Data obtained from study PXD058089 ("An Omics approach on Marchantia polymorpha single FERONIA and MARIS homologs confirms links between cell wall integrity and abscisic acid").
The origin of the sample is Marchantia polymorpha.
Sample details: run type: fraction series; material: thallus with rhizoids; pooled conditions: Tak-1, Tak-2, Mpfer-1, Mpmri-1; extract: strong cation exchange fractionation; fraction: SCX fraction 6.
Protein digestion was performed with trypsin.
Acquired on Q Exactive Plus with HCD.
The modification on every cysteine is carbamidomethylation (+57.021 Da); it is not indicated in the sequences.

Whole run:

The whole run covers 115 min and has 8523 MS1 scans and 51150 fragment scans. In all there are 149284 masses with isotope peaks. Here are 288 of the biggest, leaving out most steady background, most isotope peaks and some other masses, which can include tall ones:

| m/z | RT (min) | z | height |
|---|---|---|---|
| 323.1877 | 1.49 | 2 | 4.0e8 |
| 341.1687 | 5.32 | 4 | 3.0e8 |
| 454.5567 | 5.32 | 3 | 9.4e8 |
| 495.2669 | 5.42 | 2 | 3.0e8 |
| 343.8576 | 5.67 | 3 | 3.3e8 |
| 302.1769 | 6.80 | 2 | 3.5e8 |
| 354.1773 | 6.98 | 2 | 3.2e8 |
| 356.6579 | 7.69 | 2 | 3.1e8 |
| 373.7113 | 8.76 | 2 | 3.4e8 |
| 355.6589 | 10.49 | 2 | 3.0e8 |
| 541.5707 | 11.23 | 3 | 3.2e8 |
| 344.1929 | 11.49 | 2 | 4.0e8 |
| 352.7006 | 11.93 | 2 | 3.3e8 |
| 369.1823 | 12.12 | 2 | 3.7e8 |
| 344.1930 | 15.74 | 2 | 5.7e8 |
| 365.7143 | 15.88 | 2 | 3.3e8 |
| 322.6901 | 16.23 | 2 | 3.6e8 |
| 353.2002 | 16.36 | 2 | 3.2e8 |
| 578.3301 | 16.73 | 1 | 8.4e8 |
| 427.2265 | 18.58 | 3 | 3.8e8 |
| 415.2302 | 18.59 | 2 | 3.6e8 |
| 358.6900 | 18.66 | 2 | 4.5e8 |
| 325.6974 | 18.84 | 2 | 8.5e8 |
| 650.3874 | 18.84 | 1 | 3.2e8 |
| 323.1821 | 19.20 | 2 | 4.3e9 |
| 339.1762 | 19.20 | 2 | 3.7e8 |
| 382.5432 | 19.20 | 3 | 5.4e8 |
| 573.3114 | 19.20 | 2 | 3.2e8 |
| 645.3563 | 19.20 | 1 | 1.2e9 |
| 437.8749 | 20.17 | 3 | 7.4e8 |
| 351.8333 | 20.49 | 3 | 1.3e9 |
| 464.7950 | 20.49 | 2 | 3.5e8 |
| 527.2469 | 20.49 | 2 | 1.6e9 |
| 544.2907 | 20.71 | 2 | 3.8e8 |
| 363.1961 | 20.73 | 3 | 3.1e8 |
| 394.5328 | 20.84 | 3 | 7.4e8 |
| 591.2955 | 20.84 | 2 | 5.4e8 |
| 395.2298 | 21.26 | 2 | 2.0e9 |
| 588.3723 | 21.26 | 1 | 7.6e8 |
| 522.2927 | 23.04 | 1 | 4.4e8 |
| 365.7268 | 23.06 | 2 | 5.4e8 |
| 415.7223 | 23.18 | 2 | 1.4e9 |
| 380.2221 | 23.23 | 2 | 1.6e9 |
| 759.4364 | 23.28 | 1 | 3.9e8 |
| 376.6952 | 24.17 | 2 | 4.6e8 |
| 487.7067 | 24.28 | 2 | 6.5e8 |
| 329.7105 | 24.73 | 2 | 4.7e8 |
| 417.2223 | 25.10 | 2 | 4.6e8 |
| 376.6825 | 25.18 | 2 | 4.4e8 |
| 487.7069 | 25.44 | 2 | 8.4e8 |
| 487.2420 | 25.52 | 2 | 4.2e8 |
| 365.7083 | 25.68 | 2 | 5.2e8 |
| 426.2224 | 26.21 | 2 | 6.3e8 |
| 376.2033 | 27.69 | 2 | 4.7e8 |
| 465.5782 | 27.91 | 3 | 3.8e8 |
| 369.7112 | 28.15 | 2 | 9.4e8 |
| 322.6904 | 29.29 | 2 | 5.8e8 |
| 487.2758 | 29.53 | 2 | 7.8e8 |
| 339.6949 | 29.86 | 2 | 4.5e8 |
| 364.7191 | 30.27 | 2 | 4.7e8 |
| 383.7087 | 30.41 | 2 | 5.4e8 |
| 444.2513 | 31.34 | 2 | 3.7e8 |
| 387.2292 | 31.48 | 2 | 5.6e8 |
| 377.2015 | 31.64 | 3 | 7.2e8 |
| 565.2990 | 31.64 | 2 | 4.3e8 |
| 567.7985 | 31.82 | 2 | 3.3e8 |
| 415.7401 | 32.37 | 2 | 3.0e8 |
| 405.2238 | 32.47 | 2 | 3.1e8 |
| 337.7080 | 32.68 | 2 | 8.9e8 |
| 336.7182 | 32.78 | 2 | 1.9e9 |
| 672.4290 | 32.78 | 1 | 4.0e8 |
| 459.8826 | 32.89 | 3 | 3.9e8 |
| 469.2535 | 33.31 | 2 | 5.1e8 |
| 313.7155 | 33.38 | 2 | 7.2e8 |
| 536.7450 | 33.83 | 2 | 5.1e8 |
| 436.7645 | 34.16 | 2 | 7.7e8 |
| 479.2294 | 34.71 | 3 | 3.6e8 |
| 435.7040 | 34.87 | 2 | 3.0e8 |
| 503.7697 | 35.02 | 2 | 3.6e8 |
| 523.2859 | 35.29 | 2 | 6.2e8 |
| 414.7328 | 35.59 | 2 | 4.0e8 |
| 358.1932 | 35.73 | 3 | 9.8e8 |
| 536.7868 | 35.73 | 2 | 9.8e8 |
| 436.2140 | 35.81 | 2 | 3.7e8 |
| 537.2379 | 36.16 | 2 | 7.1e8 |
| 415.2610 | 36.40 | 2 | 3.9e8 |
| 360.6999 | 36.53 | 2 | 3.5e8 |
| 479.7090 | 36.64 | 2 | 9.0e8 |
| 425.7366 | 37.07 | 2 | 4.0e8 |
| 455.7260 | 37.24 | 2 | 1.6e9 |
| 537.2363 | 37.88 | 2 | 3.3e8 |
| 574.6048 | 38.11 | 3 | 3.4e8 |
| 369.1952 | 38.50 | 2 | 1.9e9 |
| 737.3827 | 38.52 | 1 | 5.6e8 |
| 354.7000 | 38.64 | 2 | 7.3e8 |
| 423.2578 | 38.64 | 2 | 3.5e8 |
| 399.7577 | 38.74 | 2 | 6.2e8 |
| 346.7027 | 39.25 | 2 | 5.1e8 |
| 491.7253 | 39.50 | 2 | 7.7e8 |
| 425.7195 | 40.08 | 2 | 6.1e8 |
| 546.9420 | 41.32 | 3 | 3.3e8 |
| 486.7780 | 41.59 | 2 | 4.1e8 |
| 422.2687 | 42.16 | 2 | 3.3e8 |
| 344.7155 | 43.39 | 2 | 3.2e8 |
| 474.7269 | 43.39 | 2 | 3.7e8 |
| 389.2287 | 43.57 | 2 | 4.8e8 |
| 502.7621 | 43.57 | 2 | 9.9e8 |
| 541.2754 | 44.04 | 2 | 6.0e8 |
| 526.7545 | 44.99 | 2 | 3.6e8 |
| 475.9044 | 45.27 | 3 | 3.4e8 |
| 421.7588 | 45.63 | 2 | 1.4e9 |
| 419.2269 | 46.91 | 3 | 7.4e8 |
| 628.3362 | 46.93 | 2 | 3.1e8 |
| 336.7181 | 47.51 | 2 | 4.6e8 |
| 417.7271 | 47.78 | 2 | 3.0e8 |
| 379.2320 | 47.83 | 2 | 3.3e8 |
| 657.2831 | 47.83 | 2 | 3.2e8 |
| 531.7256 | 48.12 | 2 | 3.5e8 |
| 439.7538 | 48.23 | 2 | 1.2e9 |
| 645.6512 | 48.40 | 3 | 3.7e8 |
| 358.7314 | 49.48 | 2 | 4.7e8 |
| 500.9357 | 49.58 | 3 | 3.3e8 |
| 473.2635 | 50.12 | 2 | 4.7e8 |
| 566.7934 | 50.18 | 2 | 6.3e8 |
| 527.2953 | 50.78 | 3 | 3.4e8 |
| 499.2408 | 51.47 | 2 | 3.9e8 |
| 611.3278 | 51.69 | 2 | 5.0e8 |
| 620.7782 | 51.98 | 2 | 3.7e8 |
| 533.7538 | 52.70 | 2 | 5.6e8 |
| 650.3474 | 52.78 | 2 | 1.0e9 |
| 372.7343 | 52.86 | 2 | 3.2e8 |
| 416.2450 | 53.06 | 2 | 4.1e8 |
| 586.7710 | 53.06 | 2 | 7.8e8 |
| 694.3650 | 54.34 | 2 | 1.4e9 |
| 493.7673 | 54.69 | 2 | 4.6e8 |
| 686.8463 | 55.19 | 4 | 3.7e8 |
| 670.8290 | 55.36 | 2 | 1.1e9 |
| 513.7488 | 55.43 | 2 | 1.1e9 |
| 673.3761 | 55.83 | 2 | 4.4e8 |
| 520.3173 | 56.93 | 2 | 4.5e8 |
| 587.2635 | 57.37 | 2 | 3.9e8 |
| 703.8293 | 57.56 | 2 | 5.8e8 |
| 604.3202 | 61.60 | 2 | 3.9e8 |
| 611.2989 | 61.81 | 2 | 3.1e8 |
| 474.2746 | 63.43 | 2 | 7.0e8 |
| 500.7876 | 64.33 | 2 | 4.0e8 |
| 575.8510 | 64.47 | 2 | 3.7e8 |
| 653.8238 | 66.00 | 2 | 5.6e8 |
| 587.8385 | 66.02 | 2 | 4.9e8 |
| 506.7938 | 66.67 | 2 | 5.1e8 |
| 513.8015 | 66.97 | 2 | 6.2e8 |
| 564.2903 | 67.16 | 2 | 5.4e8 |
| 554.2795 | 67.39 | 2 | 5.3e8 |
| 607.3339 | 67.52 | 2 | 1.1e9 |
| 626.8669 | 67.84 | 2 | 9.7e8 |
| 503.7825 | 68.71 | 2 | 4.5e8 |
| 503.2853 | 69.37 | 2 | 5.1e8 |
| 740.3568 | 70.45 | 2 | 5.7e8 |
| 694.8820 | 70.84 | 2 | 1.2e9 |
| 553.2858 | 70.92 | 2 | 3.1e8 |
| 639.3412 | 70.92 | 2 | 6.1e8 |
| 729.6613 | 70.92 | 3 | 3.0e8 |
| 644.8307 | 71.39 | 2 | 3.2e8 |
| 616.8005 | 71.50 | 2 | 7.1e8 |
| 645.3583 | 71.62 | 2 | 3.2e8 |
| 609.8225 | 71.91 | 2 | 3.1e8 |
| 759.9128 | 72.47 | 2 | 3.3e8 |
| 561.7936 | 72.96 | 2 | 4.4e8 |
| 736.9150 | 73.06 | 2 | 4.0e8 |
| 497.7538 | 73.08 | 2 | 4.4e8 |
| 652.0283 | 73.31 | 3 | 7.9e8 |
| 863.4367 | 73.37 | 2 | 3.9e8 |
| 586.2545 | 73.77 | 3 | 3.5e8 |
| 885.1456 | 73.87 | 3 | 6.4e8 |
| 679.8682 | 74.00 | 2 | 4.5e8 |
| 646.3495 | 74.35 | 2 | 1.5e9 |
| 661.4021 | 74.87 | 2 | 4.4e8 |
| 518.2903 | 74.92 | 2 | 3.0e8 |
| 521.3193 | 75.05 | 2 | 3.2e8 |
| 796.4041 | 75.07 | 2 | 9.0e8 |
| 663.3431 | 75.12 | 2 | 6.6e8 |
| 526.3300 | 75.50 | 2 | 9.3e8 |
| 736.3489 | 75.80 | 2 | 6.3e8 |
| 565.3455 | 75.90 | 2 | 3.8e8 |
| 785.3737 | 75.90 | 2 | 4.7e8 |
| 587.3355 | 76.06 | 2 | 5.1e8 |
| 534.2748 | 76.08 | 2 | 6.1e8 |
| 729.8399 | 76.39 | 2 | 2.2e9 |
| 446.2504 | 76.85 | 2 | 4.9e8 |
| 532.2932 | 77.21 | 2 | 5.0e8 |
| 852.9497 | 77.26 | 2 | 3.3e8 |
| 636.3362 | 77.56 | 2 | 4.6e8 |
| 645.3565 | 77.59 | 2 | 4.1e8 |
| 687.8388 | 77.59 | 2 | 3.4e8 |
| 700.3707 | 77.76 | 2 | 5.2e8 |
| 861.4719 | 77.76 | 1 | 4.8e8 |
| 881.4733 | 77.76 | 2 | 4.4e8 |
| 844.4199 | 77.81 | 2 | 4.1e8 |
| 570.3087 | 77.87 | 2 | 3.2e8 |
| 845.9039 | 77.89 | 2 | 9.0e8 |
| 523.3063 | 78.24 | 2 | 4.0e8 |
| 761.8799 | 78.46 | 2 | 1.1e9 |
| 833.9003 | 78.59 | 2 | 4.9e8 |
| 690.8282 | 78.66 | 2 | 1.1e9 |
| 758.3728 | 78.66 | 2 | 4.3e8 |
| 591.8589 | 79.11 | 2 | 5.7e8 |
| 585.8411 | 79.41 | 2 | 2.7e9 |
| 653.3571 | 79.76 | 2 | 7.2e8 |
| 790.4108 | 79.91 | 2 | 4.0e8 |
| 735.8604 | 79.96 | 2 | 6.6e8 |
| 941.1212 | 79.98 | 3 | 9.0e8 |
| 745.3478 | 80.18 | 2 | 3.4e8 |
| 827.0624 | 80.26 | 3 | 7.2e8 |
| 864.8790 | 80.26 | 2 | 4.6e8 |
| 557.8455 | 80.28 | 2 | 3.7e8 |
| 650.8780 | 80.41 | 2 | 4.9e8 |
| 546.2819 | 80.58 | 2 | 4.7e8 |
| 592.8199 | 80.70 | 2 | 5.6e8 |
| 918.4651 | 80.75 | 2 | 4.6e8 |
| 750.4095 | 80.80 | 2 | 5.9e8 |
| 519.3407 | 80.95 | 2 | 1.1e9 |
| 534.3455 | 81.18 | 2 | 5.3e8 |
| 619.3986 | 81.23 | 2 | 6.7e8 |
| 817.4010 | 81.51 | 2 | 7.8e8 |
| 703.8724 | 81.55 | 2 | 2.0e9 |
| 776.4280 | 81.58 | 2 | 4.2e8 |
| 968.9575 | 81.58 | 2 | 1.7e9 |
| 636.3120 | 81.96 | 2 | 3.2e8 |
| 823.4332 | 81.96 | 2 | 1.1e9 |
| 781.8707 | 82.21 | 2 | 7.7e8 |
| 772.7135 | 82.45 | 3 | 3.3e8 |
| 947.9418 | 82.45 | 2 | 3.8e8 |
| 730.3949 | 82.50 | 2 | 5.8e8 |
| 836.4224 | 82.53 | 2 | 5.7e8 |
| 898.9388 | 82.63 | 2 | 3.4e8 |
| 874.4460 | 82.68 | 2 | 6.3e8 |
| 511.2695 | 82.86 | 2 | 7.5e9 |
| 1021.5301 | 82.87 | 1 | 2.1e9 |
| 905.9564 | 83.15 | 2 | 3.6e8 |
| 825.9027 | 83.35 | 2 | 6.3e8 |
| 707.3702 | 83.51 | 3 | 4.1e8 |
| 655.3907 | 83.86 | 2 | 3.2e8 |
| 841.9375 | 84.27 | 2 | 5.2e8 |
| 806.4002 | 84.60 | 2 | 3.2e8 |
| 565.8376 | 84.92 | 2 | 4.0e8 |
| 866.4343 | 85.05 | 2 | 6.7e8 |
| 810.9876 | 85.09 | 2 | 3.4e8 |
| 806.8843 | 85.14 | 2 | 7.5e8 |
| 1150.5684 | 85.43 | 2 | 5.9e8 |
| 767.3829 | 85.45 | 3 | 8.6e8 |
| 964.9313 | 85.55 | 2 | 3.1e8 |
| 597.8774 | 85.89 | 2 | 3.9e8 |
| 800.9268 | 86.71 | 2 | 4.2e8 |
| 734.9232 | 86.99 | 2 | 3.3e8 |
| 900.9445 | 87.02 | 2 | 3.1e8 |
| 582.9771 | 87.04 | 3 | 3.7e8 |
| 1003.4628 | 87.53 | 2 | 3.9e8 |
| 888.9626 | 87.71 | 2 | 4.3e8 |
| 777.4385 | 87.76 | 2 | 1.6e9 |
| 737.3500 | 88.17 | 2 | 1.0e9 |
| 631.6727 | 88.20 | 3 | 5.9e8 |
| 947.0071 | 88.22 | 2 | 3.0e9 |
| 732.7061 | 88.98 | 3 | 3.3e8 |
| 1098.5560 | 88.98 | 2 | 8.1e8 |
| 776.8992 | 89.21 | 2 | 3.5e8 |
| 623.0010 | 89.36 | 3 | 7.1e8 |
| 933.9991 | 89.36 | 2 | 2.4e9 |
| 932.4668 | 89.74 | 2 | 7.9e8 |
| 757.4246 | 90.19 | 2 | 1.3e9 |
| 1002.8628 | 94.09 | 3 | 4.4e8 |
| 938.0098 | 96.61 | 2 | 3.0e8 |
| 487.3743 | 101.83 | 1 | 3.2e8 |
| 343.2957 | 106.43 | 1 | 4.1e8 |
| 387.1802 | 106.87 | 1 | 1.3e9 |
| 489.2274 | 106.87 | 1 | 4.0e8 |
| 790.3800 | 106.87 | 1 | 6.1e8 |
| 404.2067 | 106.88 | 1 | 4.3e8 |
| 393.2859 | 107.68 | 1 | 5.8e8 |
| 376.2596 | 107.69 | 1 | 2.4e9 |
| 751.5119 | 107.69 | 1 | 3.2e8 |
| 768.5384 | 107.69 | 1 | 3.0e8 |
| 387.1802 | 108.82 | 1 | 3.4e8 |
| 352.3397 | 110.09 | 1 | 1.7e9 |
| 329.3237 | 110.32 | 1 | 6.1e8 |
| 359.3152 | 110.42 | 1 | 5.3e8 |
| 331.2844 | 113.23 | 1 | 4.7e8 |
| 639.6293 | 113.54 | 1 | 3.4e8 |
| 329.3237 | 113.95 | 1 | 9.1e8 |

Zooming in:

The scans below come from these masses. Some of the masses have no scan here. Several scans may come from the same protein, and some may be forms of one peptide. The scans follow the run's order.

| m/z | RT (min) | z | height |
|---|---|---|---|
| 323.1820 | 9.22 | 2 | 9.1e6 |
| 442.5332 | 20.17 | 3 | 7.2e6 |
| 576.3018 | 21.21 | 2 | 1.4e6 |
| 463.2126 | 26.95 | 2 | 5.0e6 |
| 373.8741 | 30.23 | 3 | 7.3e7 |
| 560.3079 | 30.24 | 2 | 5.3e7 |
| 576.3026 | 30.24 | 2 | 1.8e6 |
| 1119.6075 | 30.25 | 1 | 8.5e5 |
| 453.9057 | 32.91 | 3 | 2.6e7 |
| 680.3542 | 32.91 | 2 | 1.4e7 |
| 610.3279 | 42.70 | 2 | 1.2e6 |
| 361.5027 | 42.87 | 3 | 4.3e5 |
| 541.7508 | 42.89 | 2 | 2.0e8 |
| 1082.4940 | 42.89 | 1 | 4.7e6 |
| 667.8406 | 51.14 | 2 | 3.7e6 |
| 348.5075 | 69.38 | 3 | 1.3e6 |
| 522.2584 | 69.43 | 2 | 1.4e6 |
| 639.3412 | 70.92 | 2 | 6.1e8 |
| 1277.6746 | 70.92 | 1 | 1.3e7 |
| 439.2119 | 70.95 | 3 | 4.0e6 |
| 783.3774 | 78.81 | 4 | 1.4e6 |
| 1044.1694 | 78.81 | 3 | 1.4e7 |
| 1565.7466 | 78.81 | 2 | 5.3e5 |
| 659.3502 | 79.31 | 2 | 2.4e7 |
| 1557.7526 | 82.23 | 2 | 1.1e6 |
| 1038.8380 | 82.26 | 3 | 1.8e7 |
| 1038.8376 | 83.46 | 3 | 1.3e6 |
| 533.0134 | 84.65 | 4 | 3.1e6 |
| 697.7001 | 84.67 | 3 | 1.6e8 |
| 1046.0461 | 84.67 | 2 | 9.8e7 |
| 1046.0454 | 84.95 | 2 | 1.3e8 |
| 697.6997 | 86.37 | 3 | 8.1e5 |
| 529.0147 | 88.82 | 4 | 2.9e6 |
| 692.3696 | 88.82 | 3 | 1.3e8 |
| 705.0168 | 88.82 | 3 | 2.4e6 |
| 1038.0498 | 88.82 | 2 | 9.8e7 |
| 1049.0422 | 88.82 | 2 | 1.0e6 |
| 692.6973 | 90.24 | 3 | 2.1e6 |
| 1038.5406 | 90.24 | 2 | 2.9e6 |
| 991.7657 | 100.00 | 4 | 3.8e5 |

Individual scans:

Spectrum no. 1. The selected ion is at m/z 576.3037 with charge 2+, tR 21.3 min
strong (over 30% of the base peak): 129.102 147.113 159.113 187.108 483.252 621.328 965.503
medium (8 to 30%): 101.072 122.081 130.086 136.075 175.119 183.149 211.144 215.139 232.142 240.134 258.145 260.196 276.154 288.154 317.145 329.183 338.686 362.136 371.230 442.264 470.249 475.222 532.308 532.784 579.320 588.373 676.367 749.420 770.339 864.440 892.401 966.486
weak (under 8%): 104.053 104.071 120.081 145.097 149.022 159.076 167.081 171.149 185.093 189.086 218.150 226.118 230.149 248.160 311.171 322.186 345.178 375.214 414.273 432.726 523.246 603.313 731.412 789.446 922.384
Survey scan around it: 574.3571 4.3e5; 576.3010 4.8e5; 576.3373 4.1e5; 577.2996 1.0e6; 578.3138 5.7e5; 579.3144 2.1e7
Best hit: SVTDKPTM[+31.9898]IK (prob. 85%)
Fragment ions: 104.053 imm. M, 129.102 y1-18, 130.086 y1-17, 147.113 y1, 159.113 a2, 187.108 b2, 260.196 y2, 288.154 b3, 311.171 y5^2+, 345.178 int TDK, 362.136 int PTM[+31.9898], 375.214 y6^2+, 432.726 y7^2+, 475.222 int PTM[+31.9898]I, 483.252 y8^2+, 532.784 y9^2+, 603.313 y5-18, 621.328 y5, 731.412 y6-18, 749.420 y6, 864.440 y7, 892.401 b8, 965.503 y8

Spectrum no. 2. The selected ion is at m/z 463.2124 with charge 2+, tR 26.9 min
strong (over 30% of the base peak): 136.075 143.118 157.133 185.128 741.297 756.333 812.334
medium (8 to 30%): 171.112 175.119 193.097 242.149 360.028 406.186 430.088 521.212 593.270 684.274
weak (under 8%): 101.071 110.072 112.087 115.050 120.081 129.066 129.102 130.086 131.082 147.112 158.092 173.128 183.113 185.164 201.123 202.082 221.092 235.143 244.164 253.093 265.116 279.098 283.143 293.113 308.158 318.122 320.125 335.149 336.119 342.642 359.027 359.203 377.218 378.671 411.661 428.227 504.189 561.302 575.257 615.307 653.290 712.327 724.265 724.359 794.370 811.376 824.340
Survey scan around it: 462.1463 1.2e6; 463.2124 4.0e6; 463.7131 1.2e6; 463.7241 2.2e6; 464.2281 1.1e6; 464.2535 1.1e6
Best hit: LAGYDACR (prob. 99%)
Fragment ions: 101.071 int AG-28, 112.087 imm. R-17, 129.066 int AG, 136.075 imm. Y, 157.133 a2, 158.092 y1-17, 175.119 y1, 185.128 b2, 193.097 int GY-28, 221.092 int GY, 242.149 b3, 279.098 int YD, 318.122 y2-17, 335.149 y2, 336.119 int GYD, 342.642 y5^2+, 406.186 y3, 504.189 y4-17, 521.212 y4, 684.274 y5, 724.265 y6-17, 741.297 y6, 812.334 y7

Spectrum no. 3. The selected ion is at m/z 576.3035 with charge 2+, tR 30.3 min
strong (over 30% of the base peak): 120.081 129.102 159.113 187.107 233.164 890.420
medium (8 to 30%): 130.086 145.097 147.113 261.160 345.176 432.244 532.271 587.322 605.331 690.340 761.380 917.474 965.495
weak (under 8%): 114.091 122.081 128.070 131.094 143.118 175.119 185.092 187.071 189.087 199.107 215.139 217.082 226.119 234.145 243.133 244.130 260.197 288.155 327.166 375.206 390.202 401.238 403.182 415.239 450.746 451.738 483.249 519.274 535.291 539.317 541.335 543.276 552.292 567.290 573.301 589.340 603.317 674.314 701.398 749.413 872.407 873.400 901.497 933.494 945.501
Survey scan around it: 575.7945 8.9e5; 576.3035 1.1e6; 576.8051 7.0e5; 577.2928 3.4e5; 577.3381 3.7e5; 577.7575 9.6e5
Best hit: SVTDKP[+15.9949]TM[+15.9949]IK (prob. 35%)
Fragment ions: 129.102 y1-18, 130.086 y1-17, 147.113 y1, 159.113 a2, 187.107 b2, 260.197 y2, 288.155 b3, 327.166 int TDK-18, 345.176 int TDK, 390.202 y3-17, 403.182 b4, 483.249 y8^2+, 603.317 y5-18, 901.497 y8-64, 965.495 y8

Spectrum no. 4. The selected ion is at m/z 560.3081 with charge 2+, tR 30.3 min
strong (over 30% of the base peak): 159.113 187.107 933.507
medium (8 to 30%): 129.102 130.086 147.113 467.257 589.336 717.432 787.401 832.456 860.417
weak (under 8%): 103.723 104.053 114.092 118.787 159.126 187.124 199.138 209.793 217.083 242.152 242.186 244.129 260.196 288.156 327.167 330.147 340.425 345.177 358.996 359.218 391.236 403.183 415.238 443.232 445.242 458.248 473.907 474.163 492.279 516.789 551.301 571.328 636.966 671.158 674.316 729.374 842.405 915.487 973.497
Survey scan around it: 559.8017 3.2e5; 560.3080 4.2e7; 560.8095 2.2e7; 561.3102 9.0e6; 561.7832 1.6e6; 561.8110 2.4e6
Against scan 1, the neutral mass is about 31.99 Da lighter. The peaks in common include that scan's b2, b3, y1 and y2. Shifted by that mass, divided by the ion's charge: that scan's b8 to 860.417, y5 to 589.336, y6 to 717.432, y6^2+ to 359.218, y7 to 832.456.
Best hit: SVTDKPTMIK (prob. 99%)
Fragment ions: 104.053 imm. M, 129.102 y1-18, 130.086 y1-17, 147.113 y1, 159.113 a2, 187.107 b2, 217.083 int TD, 242.186 y2-18, 244.129 int DK, 260.196 y2, 288.156 b3, 327.167 int TDK-18, 330.147 int PTM, 345.177 int TDK, 359.218 y6^2+, 391.236 y3, 403.183 b4, 443.232 int PTMI, 458.248 y8-18^2+, 467.257 y8^2+, 492.279 y4, 516.789 y9^2+, 551.301 prec-18^2+, 571.328 y5-18, 589.336 y5, 717.432 y6, 729.374 b7, 832.456 y7, 842.405 b8-18, 860.417 b8, 915.487 y8-18, 933.507 y8, 973.497 b9

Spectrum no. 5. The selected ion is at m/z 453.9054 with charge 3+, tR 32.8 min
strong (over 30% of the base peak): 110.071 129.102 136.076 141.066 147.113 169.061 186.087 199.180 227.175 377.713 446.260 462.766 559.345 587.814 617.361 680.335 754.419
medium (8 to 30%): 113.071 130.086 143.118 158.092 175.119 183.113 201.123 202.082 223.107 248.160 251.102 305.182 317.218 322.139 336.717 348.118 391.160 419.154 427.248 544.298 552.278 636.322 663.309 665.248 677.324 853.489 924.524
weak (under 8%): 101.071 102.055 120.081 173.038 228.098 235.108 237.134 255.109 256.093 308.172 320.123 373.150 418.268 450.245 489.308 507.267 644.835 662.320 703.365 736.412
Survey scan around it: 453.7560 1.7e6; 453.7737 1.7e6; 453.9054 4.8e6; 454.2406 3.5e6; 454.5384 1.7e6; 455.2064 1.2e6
Best hit: ANSYAVHGAALGTK (prob. 99%)
Fragment ions: 110.071 imm. H, 129.102 y1-18, 130.086 y1-17, 136.076 imm. Y, 147.113 y1, 158.092 a2, 169.061 b2-17, 186.087 b2, 201.123 y4-17^2+, 202.082 int NS, 223.107 int SY-28, 235.108 int YA, 237.134 int VH, 248.160 y2, 251.102 int SY, 255.109 b3-18, 256.093 b3-17, 305.182 y3, 308.172 int AVH, 322.139 int SYA, 377.713 y8^2+, 418.268 y4, 419.154 b4-17, 427.248 y9^2+, 462.766 y10^2+, 544.298 y11^2+, 587.814 y12^2+, 617.361 y7, 636.322 y13-17^2+, 644.835 y13^2+, 736.412 y8-18, 754.419 y8, 853.489 y9, 924.524 y10

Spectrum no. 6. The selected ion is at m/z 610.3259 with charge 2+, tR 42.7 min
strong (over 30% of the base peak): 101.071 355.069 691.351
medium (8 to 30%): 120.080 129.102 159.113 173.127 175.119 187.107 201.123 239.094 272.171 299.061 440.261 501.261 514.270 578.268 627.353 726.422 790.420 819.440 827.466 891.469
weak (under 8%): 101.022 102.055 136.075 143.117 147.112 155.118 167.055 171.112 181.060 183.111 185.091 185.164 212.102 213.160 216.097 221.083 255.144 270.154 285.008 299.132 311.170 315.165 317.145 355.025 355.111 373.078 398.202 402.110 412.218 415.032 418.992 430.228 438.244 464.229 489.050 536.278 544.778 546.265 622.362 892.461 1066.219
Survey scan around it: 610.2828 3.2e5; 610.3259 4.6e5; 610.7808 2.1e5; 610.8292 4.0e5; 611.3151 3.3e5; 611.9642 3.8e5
Best hit: LSQTVLNAM[+15.9949]AR (prob. 99%)
Fragment ions: 101.071 imm. Q, 173.127 a2, 175.119 y1, 183.111 b2-18, 201.123 b2, 299.132 int SQT-18, 311.170 b3-18, 317.145 int SQT, 412.218 b4-18, 430.228 b4, 464.229 y4, 501.261 y9-18^2+, 514.270 y5-64, 544.778 y10-18^2+, 578.268 y5, 627.353 y6-64, 691.351 y6, 726.422 y7-64, 790.420 y7, 827.466 b8, 891.469 y8

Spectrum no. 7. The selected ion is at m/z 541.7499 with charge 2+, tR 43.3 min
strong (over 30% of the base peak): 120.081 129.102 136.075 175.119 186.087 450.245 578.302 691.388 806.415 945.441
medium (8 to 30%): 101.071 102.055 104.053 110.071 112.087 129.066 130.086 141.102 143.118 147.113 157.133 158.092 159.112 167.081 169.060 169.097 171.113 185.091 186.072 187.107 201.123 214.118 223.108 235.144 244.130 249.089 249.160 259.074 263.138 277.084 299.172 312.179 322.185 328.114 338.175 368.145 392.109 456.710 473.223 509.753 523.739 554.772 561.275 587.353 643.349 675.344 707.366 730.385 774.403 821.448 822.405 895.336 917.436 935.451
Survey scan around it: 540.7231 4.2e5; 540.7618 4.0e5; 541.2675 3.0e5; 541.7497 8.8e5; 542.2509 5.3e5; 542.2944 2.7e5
Best hit: M[+15.9949]EDLQQFR (prob. 99%)
Fragment ions: 101.071 imm. Q, 102.055 imm. E, 104.053 imm. M, 112.087 imm. R-17, 120.081 imm. F, 158.092 y1-17, 175.119 y1, 249.089 a2, 259.074 b2-18, 277.084 b2, 322.185 y2, 328.114 b3-64, 392.109 b3, 450.245 y3, 561.275 y4-17, 578.302 y4, 691.388 y5, 806.415 y6, 917.436 y7-18, 935.451 y7

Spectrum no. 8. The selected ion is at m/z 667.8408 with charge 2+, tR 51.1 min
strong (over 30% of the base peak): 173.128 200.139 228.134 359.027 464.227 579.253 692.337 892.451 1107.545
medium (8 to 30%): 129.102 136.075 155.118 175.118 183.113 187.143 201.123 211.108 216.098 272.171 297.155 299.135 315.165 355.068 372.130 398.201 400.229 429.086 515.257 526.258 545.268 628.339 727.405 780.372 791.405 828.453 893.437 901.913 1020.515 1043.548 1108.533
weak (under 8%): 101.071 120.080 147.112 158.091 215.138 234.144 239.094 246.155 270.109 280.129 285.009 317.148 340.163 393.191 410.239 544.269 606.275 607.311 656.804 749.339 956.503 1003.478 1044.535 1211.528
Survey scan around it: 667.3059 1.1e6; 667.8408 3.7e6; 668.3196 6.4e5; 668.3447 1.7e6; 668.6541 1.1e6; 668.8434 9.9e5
Best hit: NLSQTVLN[+0.9840]AM[+15.9949]AR (prob. 99%)
Fragment ions: 101.071 imm. Q, 158.091 y1-17, 173.128 int LS-28, 175.118 y1, 183.113 int LS-18, 200.139 a2, 201.123 int LS, 211.108 b2-17, 216.098 int SQ, 228.134 b2, 246.155 y2, 297.155 b3-18, 315.165 b3, 393.191 y3, 400.229 y4-64, 464.227 y4, 515.257 y5-64, 526.258 b5-18, 544.269 b5, 545.268 y10-18^2+, 579.253 y5, 628.339 y6-64, 692.337 y6, 727.405 y7-64, 791.405 y7, 828.453 y8-64, 892.451 y8, 1003.478 y9-17, 1020.515 y9, 1043.548 y10-64, 1107.545 y10

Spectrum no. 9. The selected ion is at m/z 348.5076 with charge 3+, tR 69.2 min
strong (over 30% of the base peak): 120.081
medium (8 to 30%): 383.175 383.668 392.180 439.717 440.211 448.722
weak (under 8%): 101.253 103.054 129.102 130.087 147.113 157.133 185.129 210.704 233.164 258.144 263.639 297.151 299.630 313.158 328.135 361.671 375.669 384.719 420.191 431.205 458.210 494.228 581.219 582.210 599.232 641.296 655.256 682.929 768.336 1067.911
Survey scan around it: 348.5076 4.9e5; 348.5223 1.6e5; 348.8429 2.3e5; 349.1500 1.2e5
Best hit: FLAIDAVEK and a calcium ion in place of two protons (+37.947 Da), position not fixed by the fragments (prob. 90%)
Fragment ions: 120.081 imm. F, 129.102 y1-18, 130.087 y1-17, 147.113 y1, 157.133 int LA-28, 185.129 int LA, 233.164 a2, 258.144 y2-18, 383.175 y7-18^2+, 383.668 y7-17^2+, 392.180 y7^2+, 439.717 y8-18^2+, 440.211 y8-17^2+, 448.722 y8^2+, 581.219 y5-18, 582.210 y5-17, 599.232 y5

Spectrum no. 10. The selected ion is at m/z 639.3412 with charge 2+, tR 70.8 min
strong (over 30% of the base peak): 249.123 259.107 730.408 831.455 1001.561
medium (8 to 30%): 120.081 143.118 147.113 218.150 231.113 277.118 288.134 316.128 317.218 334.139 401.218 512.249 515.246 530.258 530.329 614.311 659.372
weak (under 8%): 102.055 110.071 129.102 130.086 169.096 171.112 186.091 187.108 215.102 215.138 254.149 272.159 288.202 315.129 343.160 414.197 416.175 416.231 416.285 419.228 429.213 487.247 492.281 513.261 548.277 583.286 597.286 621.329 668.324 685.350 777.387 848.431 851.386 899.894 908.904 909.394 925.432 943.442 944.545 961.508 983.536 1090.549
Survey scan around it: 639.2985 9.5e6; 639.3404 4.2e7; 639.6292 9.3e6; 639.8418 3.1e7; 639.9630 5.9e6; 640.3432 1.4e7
Best hit: EFGLTAENVVAK (prob. 99%)
Fragment ions: 102.055 a1, 120.081 imm. F, 129.102 y1-18, 130.086 y1-17, 143.118 int GL-28, 147.113 y1, 171.112 int GL, 215.138 int LT, 218.150 y2, 249.123 a2, 254.149 int GLT-18, 259.107 b2-18, 272.159 int GLT, 277.118 b2, 315.129 int AEN, 316.128 b3-18, 317.218 y3, 334.139 b3, 343.160 int ENV, 414.197 int AENV, 416.175 int TAEN, 416.231 y8^2+, 416.285 y4, 419.228 int FGLT, 429.213 b4-18, 492.281 y10-18^2+, 530.258 b5-18, 530.329 y5, 659.372 y6, 730.408 y7, 831.455 y8, 943.442 b9-18, 944.545 y9, 1001.561 y10
Probably co-isolated: VDTDEEHELATQMEIR (3+), giving 215.102 b2, 288.202 y2, 777.387 y6, 848.431 y7, 961.508 y8, 1090.549 y9

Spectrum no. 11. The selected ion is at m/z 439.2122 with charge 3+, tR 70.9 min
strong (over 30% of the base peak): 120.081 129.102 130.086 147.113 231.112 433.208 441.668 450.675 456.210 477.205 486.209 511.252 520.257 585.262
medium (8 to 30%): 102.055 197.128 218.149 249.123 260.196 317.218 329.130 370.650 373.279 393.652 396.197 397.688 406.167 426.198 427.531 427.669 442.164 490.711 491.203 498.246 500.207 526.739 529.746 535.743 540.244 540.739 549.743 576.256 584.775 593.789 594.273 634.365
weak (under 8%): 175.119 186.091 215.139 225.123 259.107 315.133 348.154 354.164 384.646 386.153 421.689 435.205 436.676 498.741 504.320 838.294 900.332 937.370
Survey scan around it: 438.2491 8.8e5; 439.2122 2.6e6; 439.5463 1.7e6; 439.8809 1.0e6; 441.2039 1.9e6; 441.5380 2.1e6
Compared with scan 10, the neutral mass is about 37.95 Da heavier. The peaks in common include that scan's y1, y2 and y3. Moved by the same mass, divided by the ion's charge: scan 10's y8^2+ to 435.205.
Best hit: EFGLTAENVVAK and a calcium ion in place of two protons (+37.947 Da), position not fixed by the fragments (prob. 90%)
Fragment ions: 102.055 a1, 120.081 imm. F, 129.102 y1-18, 130.086 y1-17, 147.113 y1, 218.149 y2, 249.123 a2, 259.107 b2-18, 317.218 y3, 396.197 y11^3+, 426.198 y8-18^2+, 433.208 prec-18^3+, 435.205 y8^2+, 511.252 y10-18^2+, 520.257 y10^2+, 593.789 y11^2+, 900.332 b8

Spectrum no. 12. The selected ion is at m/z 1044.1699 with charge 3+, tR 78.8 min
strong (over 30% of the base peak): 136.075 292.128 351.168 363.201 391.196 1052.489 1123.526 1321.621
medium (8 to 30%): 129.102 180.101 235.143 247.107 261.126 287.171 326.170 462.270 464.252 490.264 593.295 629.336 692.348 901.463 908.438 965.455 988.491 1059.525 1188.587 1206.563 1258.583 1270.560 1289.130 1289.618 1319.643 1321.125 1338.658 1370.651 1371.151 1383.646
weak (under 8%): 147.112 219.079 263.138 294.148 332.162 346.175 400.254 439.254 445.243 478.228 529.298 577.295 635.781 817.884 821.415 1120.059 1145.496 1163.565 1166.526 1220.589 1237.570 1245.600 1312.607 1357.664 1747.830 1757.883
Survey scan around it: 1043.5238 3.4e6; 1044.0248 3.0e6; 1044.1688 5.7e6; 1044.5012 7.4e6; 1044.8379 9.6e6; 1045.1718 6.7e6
Best hit: GAYVVSDNSSSNKPDLIIM[+15.9949]ASGSEVEIGM[+15.9949]K (prob. 99%)
Fragment ions: 129.102 y1-18, 136.075 imm. Y, 147.112 y1, 219.079 int M[+15.9949]A, 235.143 int YV-28, 261.126 int IM[+15.9949], 263.138 int YV, 287.171 y3-64, 292.128 b3, 294.148 y2, 326.170 int PDL, 332.162 int IM[+15.9949]A, 351.168 y3, 363.201 a4, 391.196 b4, 400.254 y4-64, 439.254 int PDLI, 445.243 int IIM[+15.9949]A, 462.270 a5, 464.252 y4, 490.264 b5, 529.298 y5-64, 577.295 b6, 593.295 y5, 635.781 y12^2+, 817.884 b16^2+, 901.463 y9-64, 908.438 y8, 965.455 y9, 988.491 y10-64, 1052.489 y10, 1059.525 y11-64, 1123.526 y11, 1206.563 y12-64, 1270.560 y12, 1312.607 y25-17^2+, 1319.643 y13-64, 1321.125 y25^2+, 1321.621 y25^2+ iso1, 1338.658 y26-64^2+, 1370.651 y26^2+, 1371.151 y26^2+ iso1, 1383.646 y13, 1747.830 b17, 1757.883 y17-64

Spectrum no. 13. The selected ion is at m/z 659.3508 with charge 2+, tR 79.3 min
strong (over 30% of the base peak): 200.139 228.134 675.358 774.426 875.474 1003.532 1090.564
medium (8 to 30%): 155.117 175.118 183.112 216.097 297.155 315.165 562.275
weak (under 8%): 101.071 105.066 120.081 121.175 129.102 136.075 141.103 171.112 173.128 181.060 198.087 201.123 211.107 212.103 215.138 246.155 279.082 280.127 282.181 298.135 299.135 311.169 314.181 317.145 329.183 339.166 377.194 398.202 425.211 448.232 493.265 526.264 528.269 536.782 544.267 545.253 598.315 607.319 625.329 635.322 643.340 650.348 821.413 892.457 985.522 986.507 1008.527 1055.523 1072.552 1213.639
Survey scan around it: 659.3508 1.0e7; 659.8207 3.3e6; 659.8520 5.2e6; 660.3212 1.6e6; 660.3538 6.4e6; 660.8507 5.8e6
Relative to scan 8, the neutral mass is about 16.98 Da lighter. The peaks in common include that scan's b2, b3, b5, y1 and y2. Moved by the same mass: scan 8's y5 to 562.275, y6 to 675.358, y7 to 774.426, y8 to 875.474, y9 to 1003.532.
Best hit: NLSQTVLNAMAR (prob. 99%)
Fragment ions: 101.071 imm. Q, 173.128 int LS-28, 175.118 y1, 183.112 int LS-18, 198.087 int SQ-18, 200.139 a2, 201.123 int LS, 211.107 b2-17, 216.097 int SQ, 228.134 b2, 246.155 y2, 297.155 b3-18, 298.135 b3-17, 299.135 int SQT-18, 311.169 int LSQ-18, 315.165 b3, 317.145 int SQT, 329.183 int LSQ, 377.194 y3, 425.211 b4-18, 448.232 y4, 493.265 y9-18^2+, 526.264 b5-18, 536.782 y10-18^2+, 544.267 b5, 545.253 y5-17, 562.275 y5, 625.329 b6-18, 643.340 b6, 650.348 prec-18^2+, 675.358 y6, 774.426 y7, 875.474 y8, 985.522 y9-18, 986.507 y9-17, 1003.532 y9, 1055.523 b10-17, 1072.552 b10, 1090.564 y10

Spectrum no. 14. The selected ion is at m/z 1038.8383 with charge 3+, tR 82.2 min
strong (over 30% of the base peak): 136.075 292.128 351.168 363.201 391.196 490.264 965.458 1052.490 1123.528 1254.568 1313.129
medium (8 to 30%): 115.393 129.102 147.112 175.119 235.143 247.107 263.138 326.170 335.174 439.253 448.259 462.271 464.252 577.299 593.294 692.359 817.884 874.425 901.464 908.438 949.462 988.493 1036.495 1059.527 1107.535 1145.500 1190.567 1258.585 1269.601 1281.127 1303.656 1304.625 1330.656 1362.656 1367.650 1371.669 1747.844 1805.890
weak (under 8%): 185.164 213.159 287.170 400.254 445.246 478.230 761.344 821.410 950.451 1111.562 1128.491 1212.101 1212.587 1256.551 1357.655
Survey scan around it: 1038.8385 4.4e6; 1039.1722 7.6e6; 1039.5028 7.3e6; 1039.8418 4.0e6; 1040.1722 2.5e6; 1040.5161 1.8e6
Against scan 12, this peptide measures about 15.99 Da lighter. The peaks in common include scan 12's y1, y3, y4, y5, y8, y9, y10 and y11. Moved by the same mass, divided by the ion's charge: scan 12's y12 to 1254.568, y13 to 1367.650, y25^2+ to 1313.129, y26^2+ to 1362.656.
Best hit: GAYVVSDNSSSNKPDLIIMASGSEVEIGM[+15.9949]K (prob. 99%)
Fragment ions: 129.102 y1-18, 136.075 imm. Y, 147.112 y1, 235.143 int YV-28, 263.138 int YV, 287.170 y3-64, 292.128 b3, 326.170 int PDL, 351.168 y3, 363.201 a4, 391.196 b4, 400.254 y4-64, 439.253 int PDLI, 462.271 a5, 464.252 y4, 490.264 b5, 577.299 b6, 593.294 y5, 692.359 y6, 761.344 b15^2+, 817.884 b16^2+, 821.410 y7, 874.425 b17^2+, 901.464 y9-64, 908.438 y8, 965.458 y9, 988.493 y10-64, 1052.490 y10, 1059.527 y20-17^2+, 1111.562 y21^2+, 1123.528 y11, 1190.567 y12-64, 1254.568 y12, 1269.601 y24^2+, 1281.127 y25-64^2+, 1303.656 y13-64, 1313.129 y25^2+, 1330.656 y26-64^2+, 1362.656 y26^2+, 1367.650 y13, 1747.844 b17, 1805.890 y17

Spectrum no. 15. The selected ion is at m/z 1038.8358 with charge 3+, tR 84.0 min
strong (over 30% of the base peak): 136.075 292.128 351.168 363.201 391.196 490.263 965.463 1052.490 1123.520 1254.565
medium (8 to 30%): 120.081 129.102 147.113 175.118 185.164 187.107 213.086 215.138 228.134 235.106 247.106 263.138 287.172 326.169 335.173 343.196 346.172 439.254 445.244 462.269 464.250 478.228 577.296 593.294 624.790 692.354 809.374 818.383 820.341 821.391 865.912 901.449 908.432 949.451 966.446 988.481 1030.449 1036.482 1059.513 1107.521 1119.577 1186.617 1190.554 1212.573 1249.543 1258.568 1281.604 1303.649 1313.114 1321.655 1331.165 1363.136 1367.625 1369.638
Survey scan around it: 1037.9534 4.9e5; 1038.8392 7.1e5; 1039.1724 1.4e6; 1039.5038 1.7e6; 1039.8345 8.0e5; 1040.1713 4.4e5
Same precursor as scan 14, but 2 min later. Recurring here: scan 14's y5, y6, y8, y9, y10, y11, y12 and y25^2+.
Best hit: GAYVVSDNSSSNKPDLIIMASGSEVEIGM[+15.9949]K (prob. 90%)
Fragment ions: 129.102 y1-18, 136.075 imm. Y, 147.113 y1, 187.107 int VS, 213.086 int PD, 235.106 int AY, 263.138 int YV, 287.172 y3-64, 292.128 b3, 326.169 int PDL, 351.168 y3, 363.201 a4, 391.196 b4, 439.254 int PDLI, 462.269 a5, 464.250 y4, 490.263 b5, 577.296 b6, 593.294 y5, 692.354 y6, 809.374 b16-17^2+, 865.912 b17-17^2+, 908.432 y8, 965.463 y9, 1052.490 y10, 1059.513 y20-17^2+, 1123.520 y11, 1254.565 y12, 1303.649 y13-64, 1313.114 y25^2+

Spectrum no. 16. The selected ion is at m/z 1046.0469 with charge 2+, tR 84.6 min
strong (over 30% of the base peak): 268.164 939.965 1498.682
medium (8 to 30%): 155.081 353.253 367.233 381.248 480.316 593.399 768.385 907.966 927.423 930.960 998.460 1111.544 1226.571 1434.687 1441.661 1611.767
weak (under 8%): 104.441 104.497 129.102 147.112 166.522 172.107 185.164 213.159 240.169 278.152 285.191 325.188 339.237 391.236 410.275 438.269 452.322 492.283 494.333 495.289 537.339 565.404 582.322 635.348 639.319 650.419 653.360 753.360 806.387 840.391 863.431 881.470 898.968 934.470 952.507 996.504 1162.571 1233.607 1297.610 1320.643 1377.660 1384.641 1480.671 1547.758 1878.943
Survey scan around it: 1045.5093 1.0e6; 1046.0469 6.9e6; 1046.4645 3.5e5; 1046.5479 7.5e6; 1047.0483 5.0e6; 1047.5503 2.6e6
Best hit: VLPGLIGGSADLASSNM[+15.9949]TLMK (prob. 99%)
Fragment ions: 129.102 y1-18, 147.112 y1, 155.081 int PG, 185.164 a2, 213.159 b2, 268.164 int LPG, 278.152 y2, 339.237 a4, 367.233 b4, 381.248 int LPGL, 391.236 y3, 438.269 int PGLIG, 452.322 a5, 480.316 b5, 492.283 y4, 495.289 int PGLIGG, 565.404 a6, 593.399 b6, 639.319 y5, 650.419 b7, 753.360 y6, 806.387 y16^2+, 840.391 y7, 863.431 y8-64, 907.966 y19-64^2+, 927.423 y8, 930.960 y19-18^2+, 939.965 y19^2+, 996.504 y20^2+, 998.460 y9, 1111.544 y10, 1162.571 y11-64, 1226.571 y11, 1233.607 y12-64, 1297.610 y12, 1320.643 y13-64, 1377.660 y14-64, 1384.641 y13, 1434.687 y15-64, 1441.661 y14, 1480.671 y15-18, 1498.682 y15, 1547.758 y16-64, 1611.767 y16

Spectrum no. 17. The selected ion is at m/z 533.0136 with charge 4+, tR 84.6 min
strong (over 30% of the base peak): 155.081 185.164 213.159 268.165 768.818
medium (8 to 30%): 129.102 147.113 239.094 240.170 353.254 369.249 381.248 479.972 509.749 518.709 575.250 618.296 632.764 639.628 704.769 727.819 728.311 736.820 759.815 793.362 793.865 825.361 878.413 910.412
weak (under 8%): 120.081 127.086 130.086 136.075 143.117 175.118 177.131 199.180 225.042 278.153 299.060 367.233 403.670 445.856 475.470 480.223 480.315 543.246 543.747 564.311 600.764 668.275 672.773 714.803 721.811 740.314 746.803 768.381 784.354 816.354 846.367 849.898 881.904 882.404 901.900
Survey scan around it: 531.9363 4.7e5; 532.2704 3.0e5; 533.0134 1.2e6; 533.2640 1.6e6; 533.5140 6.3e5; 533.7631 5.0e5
Best hit: unknown

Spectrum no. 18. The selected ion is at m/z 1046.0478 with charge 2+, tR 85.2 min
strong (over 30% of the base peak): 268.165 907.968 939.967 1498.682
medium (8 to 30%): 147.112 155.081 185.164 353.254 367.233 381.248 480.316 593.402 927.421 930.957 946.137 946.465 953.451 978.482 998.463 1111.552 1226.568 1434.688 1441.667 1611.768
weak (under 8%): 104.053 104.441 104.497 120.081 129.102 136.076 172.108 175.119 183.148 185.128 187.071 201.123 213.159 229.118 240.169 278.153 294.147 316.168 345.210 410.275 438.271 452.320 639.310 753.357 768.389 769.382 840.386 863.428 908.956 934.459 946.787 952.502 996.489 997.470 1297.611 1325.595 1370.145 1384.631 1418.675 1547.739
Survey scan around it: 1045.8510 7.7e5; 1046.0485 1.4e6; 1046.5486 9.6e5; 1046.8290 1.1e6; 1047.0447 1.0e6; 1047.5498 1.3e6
The same precursor as scan 16. A modification may sit on another residue here, which would move the fragments between the two sites. The peaks in common include that scan's y10, y11, y12, y13, y14, y15, y16 and y19^2+.
Best hit: VLPGLIGGSADLASSNMTLM[+15.9949]K (prob. 65%); or VLPGLIGGSADLASSNM[+15.9949]TLMK (prob. 35%)
Fragment ions under the best match: 104.053 imm. M, 129.102 y1-18, 147.112 y1, 155.081 int PG, 185.128 int LA, 185.164 a2, 187.071 int AD, 201.123 int DL-28, 213.159 b2, 229.118 int DL, 268.165 int LPG, 294.147 y2, 367.233 b4, 381.248 int LPGL, 438.271 int PGLIG, 452.320 a5, 480.316 b5, 593.402 b6, 639.310 y5, 753.357 y6, 840.386 y7, 863.428 y8-64, 907.968 y19-64^2+, 927.421 y8, 930.957 y19-18^2+, 934.459 y9-64, 939.967 y19^2+, 998.463 y9, 1111.552 y10, 1226.568 y11, 1297.611 y12, 1384.631 y13, 1434.688 y15-64, 1441.667 y14, 1498.682 y15, 1611.768 y16

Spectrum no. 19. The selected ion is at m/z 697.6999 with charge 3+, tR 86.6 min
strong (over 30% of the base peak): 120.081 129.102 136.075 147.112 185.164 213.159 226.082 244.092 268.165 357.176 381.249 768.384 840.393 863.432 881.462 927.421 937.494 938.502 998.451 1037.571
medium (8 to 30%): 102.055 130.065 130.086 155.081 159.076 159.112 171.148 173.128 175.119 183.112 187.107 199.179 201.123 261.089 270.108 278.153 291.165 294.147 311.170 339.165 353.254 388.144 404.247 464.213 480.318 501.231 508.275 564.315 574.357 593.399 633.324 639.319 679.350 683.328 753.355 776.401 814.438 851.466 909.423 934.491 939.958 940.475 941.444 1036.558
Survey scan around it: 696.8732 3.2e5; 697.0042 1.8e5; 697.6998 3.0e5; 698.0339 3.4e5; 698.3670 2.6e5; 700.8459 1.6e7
The same neutral mass as scan 16, at another charge, but 2 min later. A modification may sit on another residue here, which would move the fragments between the two sites. The peaks in common include scan 16's b6, y1, y5, y6, y7, y8, y9 and y19^2+.
Best hit: VLPGLIGGSADLASSNMTLM[+15.9949]K (prob. 95%)
Fragment ions: 129.102 y1-18, 130.086 y1-17, 147.112 y1, 185.164 a2, 213.159 b2, 268.165 int LPG, 294.147 y2, 381.249 int LPGL, 464.213 y8^2+, 480.318 b5, 508.275 y4, 593.399 b6, 639.319 y5, 753.355 y6, 840.393 y7, 909.423 y8-18, 927.421 y8, 939.958 y19^2+, 998.451 y9

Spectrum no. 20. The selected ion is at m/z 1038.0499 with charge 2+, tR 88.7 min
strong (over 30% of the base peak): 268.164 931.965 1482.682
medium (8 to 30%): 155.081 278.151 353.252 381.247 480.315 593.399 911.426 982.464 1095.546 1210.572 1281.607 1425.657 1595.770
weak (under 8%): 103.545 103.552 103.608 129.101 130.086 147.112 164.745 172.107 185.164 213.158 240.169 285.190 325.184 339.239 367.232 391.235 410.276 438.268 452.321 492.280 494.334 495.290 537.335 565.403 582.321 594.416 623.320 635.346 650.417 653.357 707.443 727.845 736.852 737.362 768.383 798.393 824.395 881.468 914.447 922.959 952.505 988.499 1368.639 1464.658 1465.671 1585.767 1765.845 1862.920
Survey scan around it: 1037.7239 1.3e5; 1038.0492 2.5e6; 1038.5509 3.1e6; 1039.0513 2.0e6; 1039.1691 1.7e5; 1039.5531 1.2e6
Compared with scan 19, this peptide measures about 15.99 Da lighter. The peaks in common include that scan's b2, b5, b6 and y1. Moved by the same mass: that scan's y2 to 278.151, y4 to 492.280, y5 to 623.320, y6 to 737.362, y7 to 824.395.
Best hit: VLPGLIGGSADLASSNMTLMK (prob. 99%)
Fragment ions: 129.101 y1-18, 130.086 y1-17, 147.112 y1, 155.081 int PG, 185.164 a2, 213.158 b2, 268.164 int LPG, 278.151 y2, 339.239 a4, 367.232 b4, 381.247 int LPGL, 391.235 y3, 438.268 int PGLIG, 452.321 a5, 480.315 b5, 492.280 y4, 495.290 int PGLIGG, 565.403 a6, 593.399 b6, 623.320 y5, 650.417 b7, 707.443 b8, 737.362 y6, 798.393 y16^2+, 824.395 y7, 911.426 y8, 922.959 y19-18^2+, 931.965 y19^2+, 982.464 y9, 988.499 y20^2+, 1095.546 y10, 1210.572 y11, 1281.607 y12, 1368.639 y13, 1425.657 y14, 1482.682 y15, 1595.770 y16, 1862.920 y19

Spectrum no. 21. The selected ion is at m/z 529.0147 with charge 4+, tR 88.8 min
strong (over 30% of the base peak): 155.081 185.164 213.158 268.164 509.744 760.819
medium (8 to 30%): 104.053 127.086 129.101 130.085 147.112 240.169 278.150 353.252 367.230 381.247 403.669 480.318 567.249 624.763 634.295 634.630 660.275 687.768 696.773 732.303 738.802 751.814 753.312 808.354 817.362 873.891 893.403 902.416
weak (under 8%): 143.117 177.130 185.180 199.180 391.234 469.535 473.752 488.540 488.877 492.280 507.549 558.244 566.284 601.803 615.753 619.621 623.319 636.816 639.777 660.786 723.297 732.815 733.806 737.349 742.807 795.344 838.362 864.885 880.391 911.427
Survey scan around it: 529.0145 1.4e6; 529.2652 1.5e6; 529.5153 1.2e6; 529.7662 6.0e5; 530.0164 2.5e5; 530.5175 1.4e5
Relative to scan 20, the neutral mass is about 37.94 Da heavier. Recurring here: scan 20's b4, b5, y1, y2, y3, y4, y5 and y8. Shifted by that mass, divided by the ion's charge: scan 20's y16^2+ to 817.362.
Best hit: VLPGLIGGSADLASSNMTLMK with a calcium ion in place of two protons (+37.947 Da); the site is not settled (prob. 90%)
Fragment ions: 104.053 imm. M, 127.086 int PG-28, 129.101 y1-18, 130.085 y1-17, 147.112 y1, 155.081 int PG, 185.164 a2, 213.158 b2, 268.164 int LPG, 278.150 y2, 367.230 b4, 381.247 int LPGL, 391.234 y3, 480.318 b5, 492.280 y4, 615.753 y11-18^2+, 623.319 y5, 624.763 y11^2+, 660.275 y12^2+, 723.297 y14-18^2+, 732.303 y14^2+, 751.814 y15-18^2+, 760.819 y15^2+, 808.354 y16-18^2+, 817.362 y16^2+, 864.885 y17-18^2+, 873.891 y17^2+, 893.403 y18-18^2+, 902.416 y18^2+, 911.427 y8

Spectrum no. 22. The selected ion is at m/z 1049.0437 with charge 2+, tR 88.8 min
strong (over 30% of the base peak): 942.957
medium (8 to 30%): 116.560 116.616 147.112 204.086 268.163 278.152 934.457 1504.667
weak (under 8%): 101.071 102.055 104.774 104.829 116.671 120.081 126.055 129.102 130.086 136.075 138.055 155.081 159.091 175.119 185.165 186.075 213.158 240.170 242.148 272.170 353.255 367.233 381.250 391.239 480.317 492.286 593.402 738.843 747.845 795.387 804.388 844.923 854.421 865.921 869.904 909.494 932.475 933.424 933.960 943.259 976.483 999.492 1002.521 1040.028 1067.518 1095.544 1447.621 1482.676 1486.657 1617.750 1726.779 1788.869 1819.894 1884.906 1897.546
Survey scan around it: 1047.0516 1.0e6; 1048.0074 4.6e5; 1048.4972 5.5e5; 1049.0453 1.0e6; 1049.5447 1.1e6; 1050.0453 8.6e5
Against scan 20, this peptide measures about 21.99 Da heavier. Shared peaks include that scan's b4, b5, b6, y1, y2, y3, y4 and y10. Moved by the same mass, divided by the ion's charge: scan 20's y15 to 1504.667, y16 to 1617.750, y19 to 1884.906, y19^2+ to 942.957, y20^2+ to 999.492.
Best hit: VLPGLIGGSADLASSNMTLMK with a sodium ion in place of a proton (+21.982 Da); the site is not settled (prob. 90%)
Fragment ions: 129.102 y1-18, 130.086 y1-17, 147.112 y1, 155.081 int PG, 185.165 a2, 213.158 b2, 268.163 int LPG, 278.152 y2, 367.233 b4, 381.250 int LPGL, 391.239 y3, 480.317 b5, 492.286 y4, 593.402 b6, 865.921 y17^2+, 933.960 y19-18^2+, 934.457 y19-17^2+, 942.957 y19^2+, 999.492 y20^2+, 1002.521 b11, 1040.028 prec-18^2+, 1095.544 y10, 1486.657 y15-18, 1504.667 y15, 1617.750 y16, 1819.894 b19, 1884.906 y19

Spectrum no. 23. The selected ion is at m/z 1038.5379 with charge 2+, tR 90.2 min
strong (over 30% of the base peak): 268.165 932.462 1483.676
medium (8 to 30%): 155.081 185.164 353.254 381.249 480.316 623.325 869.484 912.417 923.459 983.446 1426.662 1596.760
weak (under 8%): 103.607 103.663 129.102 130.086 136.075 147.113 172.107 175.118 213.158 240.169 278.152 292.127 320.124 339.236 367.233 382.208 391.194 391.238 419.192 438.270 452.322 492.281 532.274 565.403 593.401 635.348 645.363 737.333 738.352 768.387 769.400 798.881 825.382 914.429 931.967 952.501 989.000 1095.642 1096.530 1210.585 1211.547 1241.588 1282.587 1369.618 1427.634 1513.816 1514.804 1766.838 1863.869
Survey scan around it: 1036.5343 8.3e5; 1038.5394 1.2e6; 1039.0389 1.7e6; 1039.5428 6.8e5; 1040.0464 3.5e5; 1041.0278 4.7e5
Against scan 20, the neutral mass is about 0.98 Da heavier. The peaks in common include scan 20's b4, b5, b6, y1, y2, y3, y4 and y5. Shifted by that mass: scan 20's y6 to 738.352, y7 to 825.382, y8 to 912.417, y9 to 983.446, y10 to 1096.530.
Best hit: VLPGLIGGSADLASSN[+0.9840]MTLMK (prob. 99%)
Fragment ions: 129.102 y1-18, 130.086 y1-17, 147.113 y1, 155.081 int PG, 185.164 a2, 213.158 b2, 268.165 int LPG, 278.152 y2, 339.236 a4, 367.233 b4, 381.249 int LPGL, 391.238 y3, 438.270 int PGLIG, 452.322 a5, 480.316 b5, 492.281 y4, 565.403 a6, 593.401 b6, 623.325 y5, 738.352 y6, 798.881 y16^2+, 825.382 y7, 912.417 y8, 923.459 y19-18^2+, 932.462 y19^2+, 983.446 y9, 989.000 y20^2+, 1096.530 y10, 1211.547 y11, 1282.587 y12, 1369.618 y13, 1426.662 y14, 1483.676 y15, 1596.760 y16, 1766.838 y18

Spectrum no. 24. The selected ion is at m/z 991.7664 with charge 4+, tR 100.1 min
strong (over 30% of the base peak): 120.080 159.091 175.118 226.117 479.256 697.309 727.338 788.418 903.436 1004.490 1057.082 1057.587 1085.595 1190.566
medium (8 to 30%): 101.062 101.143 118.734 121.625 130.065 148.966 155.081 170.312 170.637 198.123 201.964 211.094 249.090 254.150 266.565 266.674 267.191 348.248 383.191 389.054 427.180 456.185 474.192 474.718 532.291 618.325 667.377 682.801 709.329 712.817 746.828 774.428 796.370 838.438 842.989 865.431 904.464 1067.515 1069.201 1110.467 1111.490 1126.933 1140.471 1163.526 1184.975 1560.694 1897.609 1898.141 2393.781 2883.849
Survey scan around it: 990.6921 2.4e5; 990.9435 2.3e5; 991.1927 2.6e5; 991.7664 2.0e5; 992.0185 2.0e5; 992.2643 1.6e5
Best hit: TPGHPENFETPGVEVTTGPLGQGIANAVGLALAEAHLAAR via the M+1 peak (prob. 60%)
Fragment ions: 120.080 imm. F, 175.118 y1, 746.828 b14^2+, 774.428 y16^2+, 796.370 b15^2+, 838.438 y8, 1057.082 y22^2+, 1057.587 y22^2+ iso1, 1085.595 y23^2+, 1110.467 b10

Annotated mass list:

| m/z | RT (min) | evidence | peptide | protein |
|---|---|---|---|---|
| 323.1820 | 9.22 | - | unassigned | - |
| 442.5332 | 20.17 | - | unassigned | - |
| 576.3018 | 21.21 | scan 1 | SVTDKPTM[+31.9898]IK | transketolase (A0A176VV86) |
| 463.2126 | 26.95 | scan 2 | LAGYDACR | transketolase (A0A176VV86) |
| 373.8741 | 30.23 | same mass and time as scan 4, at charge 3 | SVTDKPTMIK | transketolase (A0A176VV86) |
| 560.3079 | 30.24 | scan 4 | SVTDKPTMIK | transketolase (A0A176VV86) |
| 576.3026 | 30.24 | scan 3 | SVTDKP[+15.9949]TM[+15.9949]IK (only a guess) | transketolase (A0A176VV86), if the peptide is right |
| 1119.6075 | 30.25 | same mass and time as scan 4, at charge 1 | SVTDKPTMIK | transketolase (A0A176VV86) |
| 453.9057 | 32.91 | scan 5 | ANSYAVHGAALGTK | transketolase (A0A176VV86) |
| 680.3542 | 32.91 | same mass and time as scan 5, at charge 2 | ANSYAVHGAALGTK | transketolase (A0A176VV86) |
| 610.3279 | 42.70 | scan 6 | LSQTVLNAM[+15.9949]AR | transketolase (A0A176VV86) |
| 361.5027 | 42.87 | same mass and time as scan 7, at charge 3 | M[+15.9949]EDLQQFR | transketolase (A0A176VV86) |
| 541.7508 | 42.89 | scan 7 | M[+15.9949]EDLQQFR | transketolase (A0A176VV86) |
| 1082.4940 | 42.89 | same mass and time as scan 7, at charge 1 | M[+15.9949]EDLQQFR | transketolase (A0A176VV86) |
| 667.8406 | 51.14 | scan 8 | NLSQTVLN[+0.9840]AM[+15.9949]AR | transketolase (A0A176VV86) |
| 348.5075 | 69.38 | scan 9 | FLAIDAVEK and a calcium ion in place of two protons (+37.947 Da), position not fixed by the fragments | transketolase (A0A176VV86) |
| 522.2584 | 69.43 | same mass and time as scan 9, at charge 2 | FLAIDAVEK, carrying a calcium ion in place of two protons (+37.947 Da) at an undetermined site | transketolase (A0A176VV86) |
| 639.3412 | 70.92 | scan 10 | EFGLTAENVVAK | transketolase (A0A176VV86) |
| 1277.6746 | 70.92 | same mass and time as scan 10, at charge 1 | EFGLTAENVVAK | transketolase (A0A176VV86) |
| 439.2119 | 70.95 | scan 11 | EFGLTAENVVAK with a calcium ion in place of two protons (+37.947 Da) (unlocalised) | transketolase (A0A176VV86) |
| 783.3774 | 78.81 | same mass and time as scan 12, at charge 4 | GAYVVSDNSSSNKPDLIIM[+15.9949]ASGSEVEIGM[+15.9949]K | transketolase (A0A176VV86) |
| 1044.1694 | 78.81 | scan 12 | GAYVVSDNSSSNKPDLIIM[+15.9949]ASGSEVEIGM[+15.9949]K | transketolase (A0A176VV86) |
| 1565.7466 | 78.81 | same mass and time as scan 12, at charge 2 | GAYVVSDNSSSNKPDLIIM[+15.9949]ASGSEVEIGM[+15.9949]K | transketolase (A0A176VV86) |
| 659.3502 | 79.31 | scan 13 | NLSQTVLNAMAR | transketolase (A0A176VV86) |
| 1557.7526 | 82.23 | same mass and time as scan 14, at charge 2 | GAYVVSDNSSSNKPDLIIMASGSEVEIGM[+15.9949]K | transketolase (A0A176VV86) |
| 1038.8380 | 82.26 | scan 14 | GAYVVSDNSSSNKPDLIIMASGSEVEIGM[+15.9949]K | transketolase (A0A176VV86) |
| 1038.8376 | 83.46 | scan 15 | GAYVVSDNSSSNKPDLIIMASGSEVEIGM[+15.9949]K | transketolase (A0A176VV86) |
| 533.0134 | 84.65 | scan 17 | unassigned | - |
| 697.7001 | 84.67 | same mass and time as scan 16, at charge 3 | VLPGLIGGSADLASSNM[+15.9949]TLMK | transketolase (A0A176VV86) |
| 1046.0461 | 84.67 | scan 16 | VLPGLIGGSADLASSNM[+15.9949]TLMK | transketolase (A0A176VV86) |
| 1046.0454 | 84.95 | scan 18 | VLPGLIGGSADLASSNMTLM[+15.9949]K (site uncertain) | transketolase (A0A176VV86) |
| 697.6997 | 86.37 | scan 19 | VLPGLIGGSADLASSNMTLM[+15.9949]K | transketolase (A0A176VV86) |
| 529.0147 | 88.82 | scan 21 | VLPGLIGGSADLASSNMTLMK with a calcium ion in place of two protons (+37.947 Da); the site is not settled | transketolase (A0A176VV86) |
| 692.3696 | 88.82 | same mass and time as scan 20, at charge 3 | VLPGLIGGSADLASSNMTLMK | transketolase (A0A176VV86) |
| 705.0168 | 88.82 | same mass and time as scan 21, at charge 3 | VLPGLIGGSADLASSNMTLMK plus a calcium ion in place of two protons (+37.947 Da), site not determined | transketolase (A0A176VV86) |
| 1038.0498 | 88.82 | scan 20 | VLPGLIGGSADLASSNMTLMK | transketolase (A0A176VV86) |
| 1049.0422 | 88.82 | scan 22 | VLPGLIGGSADLASSNMTLMK + a sodium ion in place of a proton (+21.982 Da) (site open) | transketolase (A0A176VV86) |
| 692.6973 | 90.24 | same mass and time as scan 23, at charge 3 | VLPGLIGGSADLASSN[+0.9840]MTLMK | transketolase (A0A176VV86) |
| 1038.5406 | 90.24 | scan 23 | VLPGLIGGSADLASSN[+0.9840]MTLMK | transketolase (A0A176VV86) |
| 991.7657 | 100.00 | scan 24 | TPGHPENFETPGVEVTTGPLGQGIANAVGLALAEAHLAAR via the M+1 peak (uncertain) | transketolase (A0A176VV86), if the peptide is right |

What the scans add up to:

- Scans 1, 2, 4, 5, 6, 7, 8, 9, 10, 11, 12, 13, 14, 15, 16, 18, 19, 20, 21, 22 and 23: 10 peptides of transketolase (AXG93_3340s1130, A0A176VV86). These scans cover residues 226-234, 290-305, 448-457, 470-483, 571-603, 751-780 and 861-872 of its 877 residues. Scans 3 and 24 may belong here too.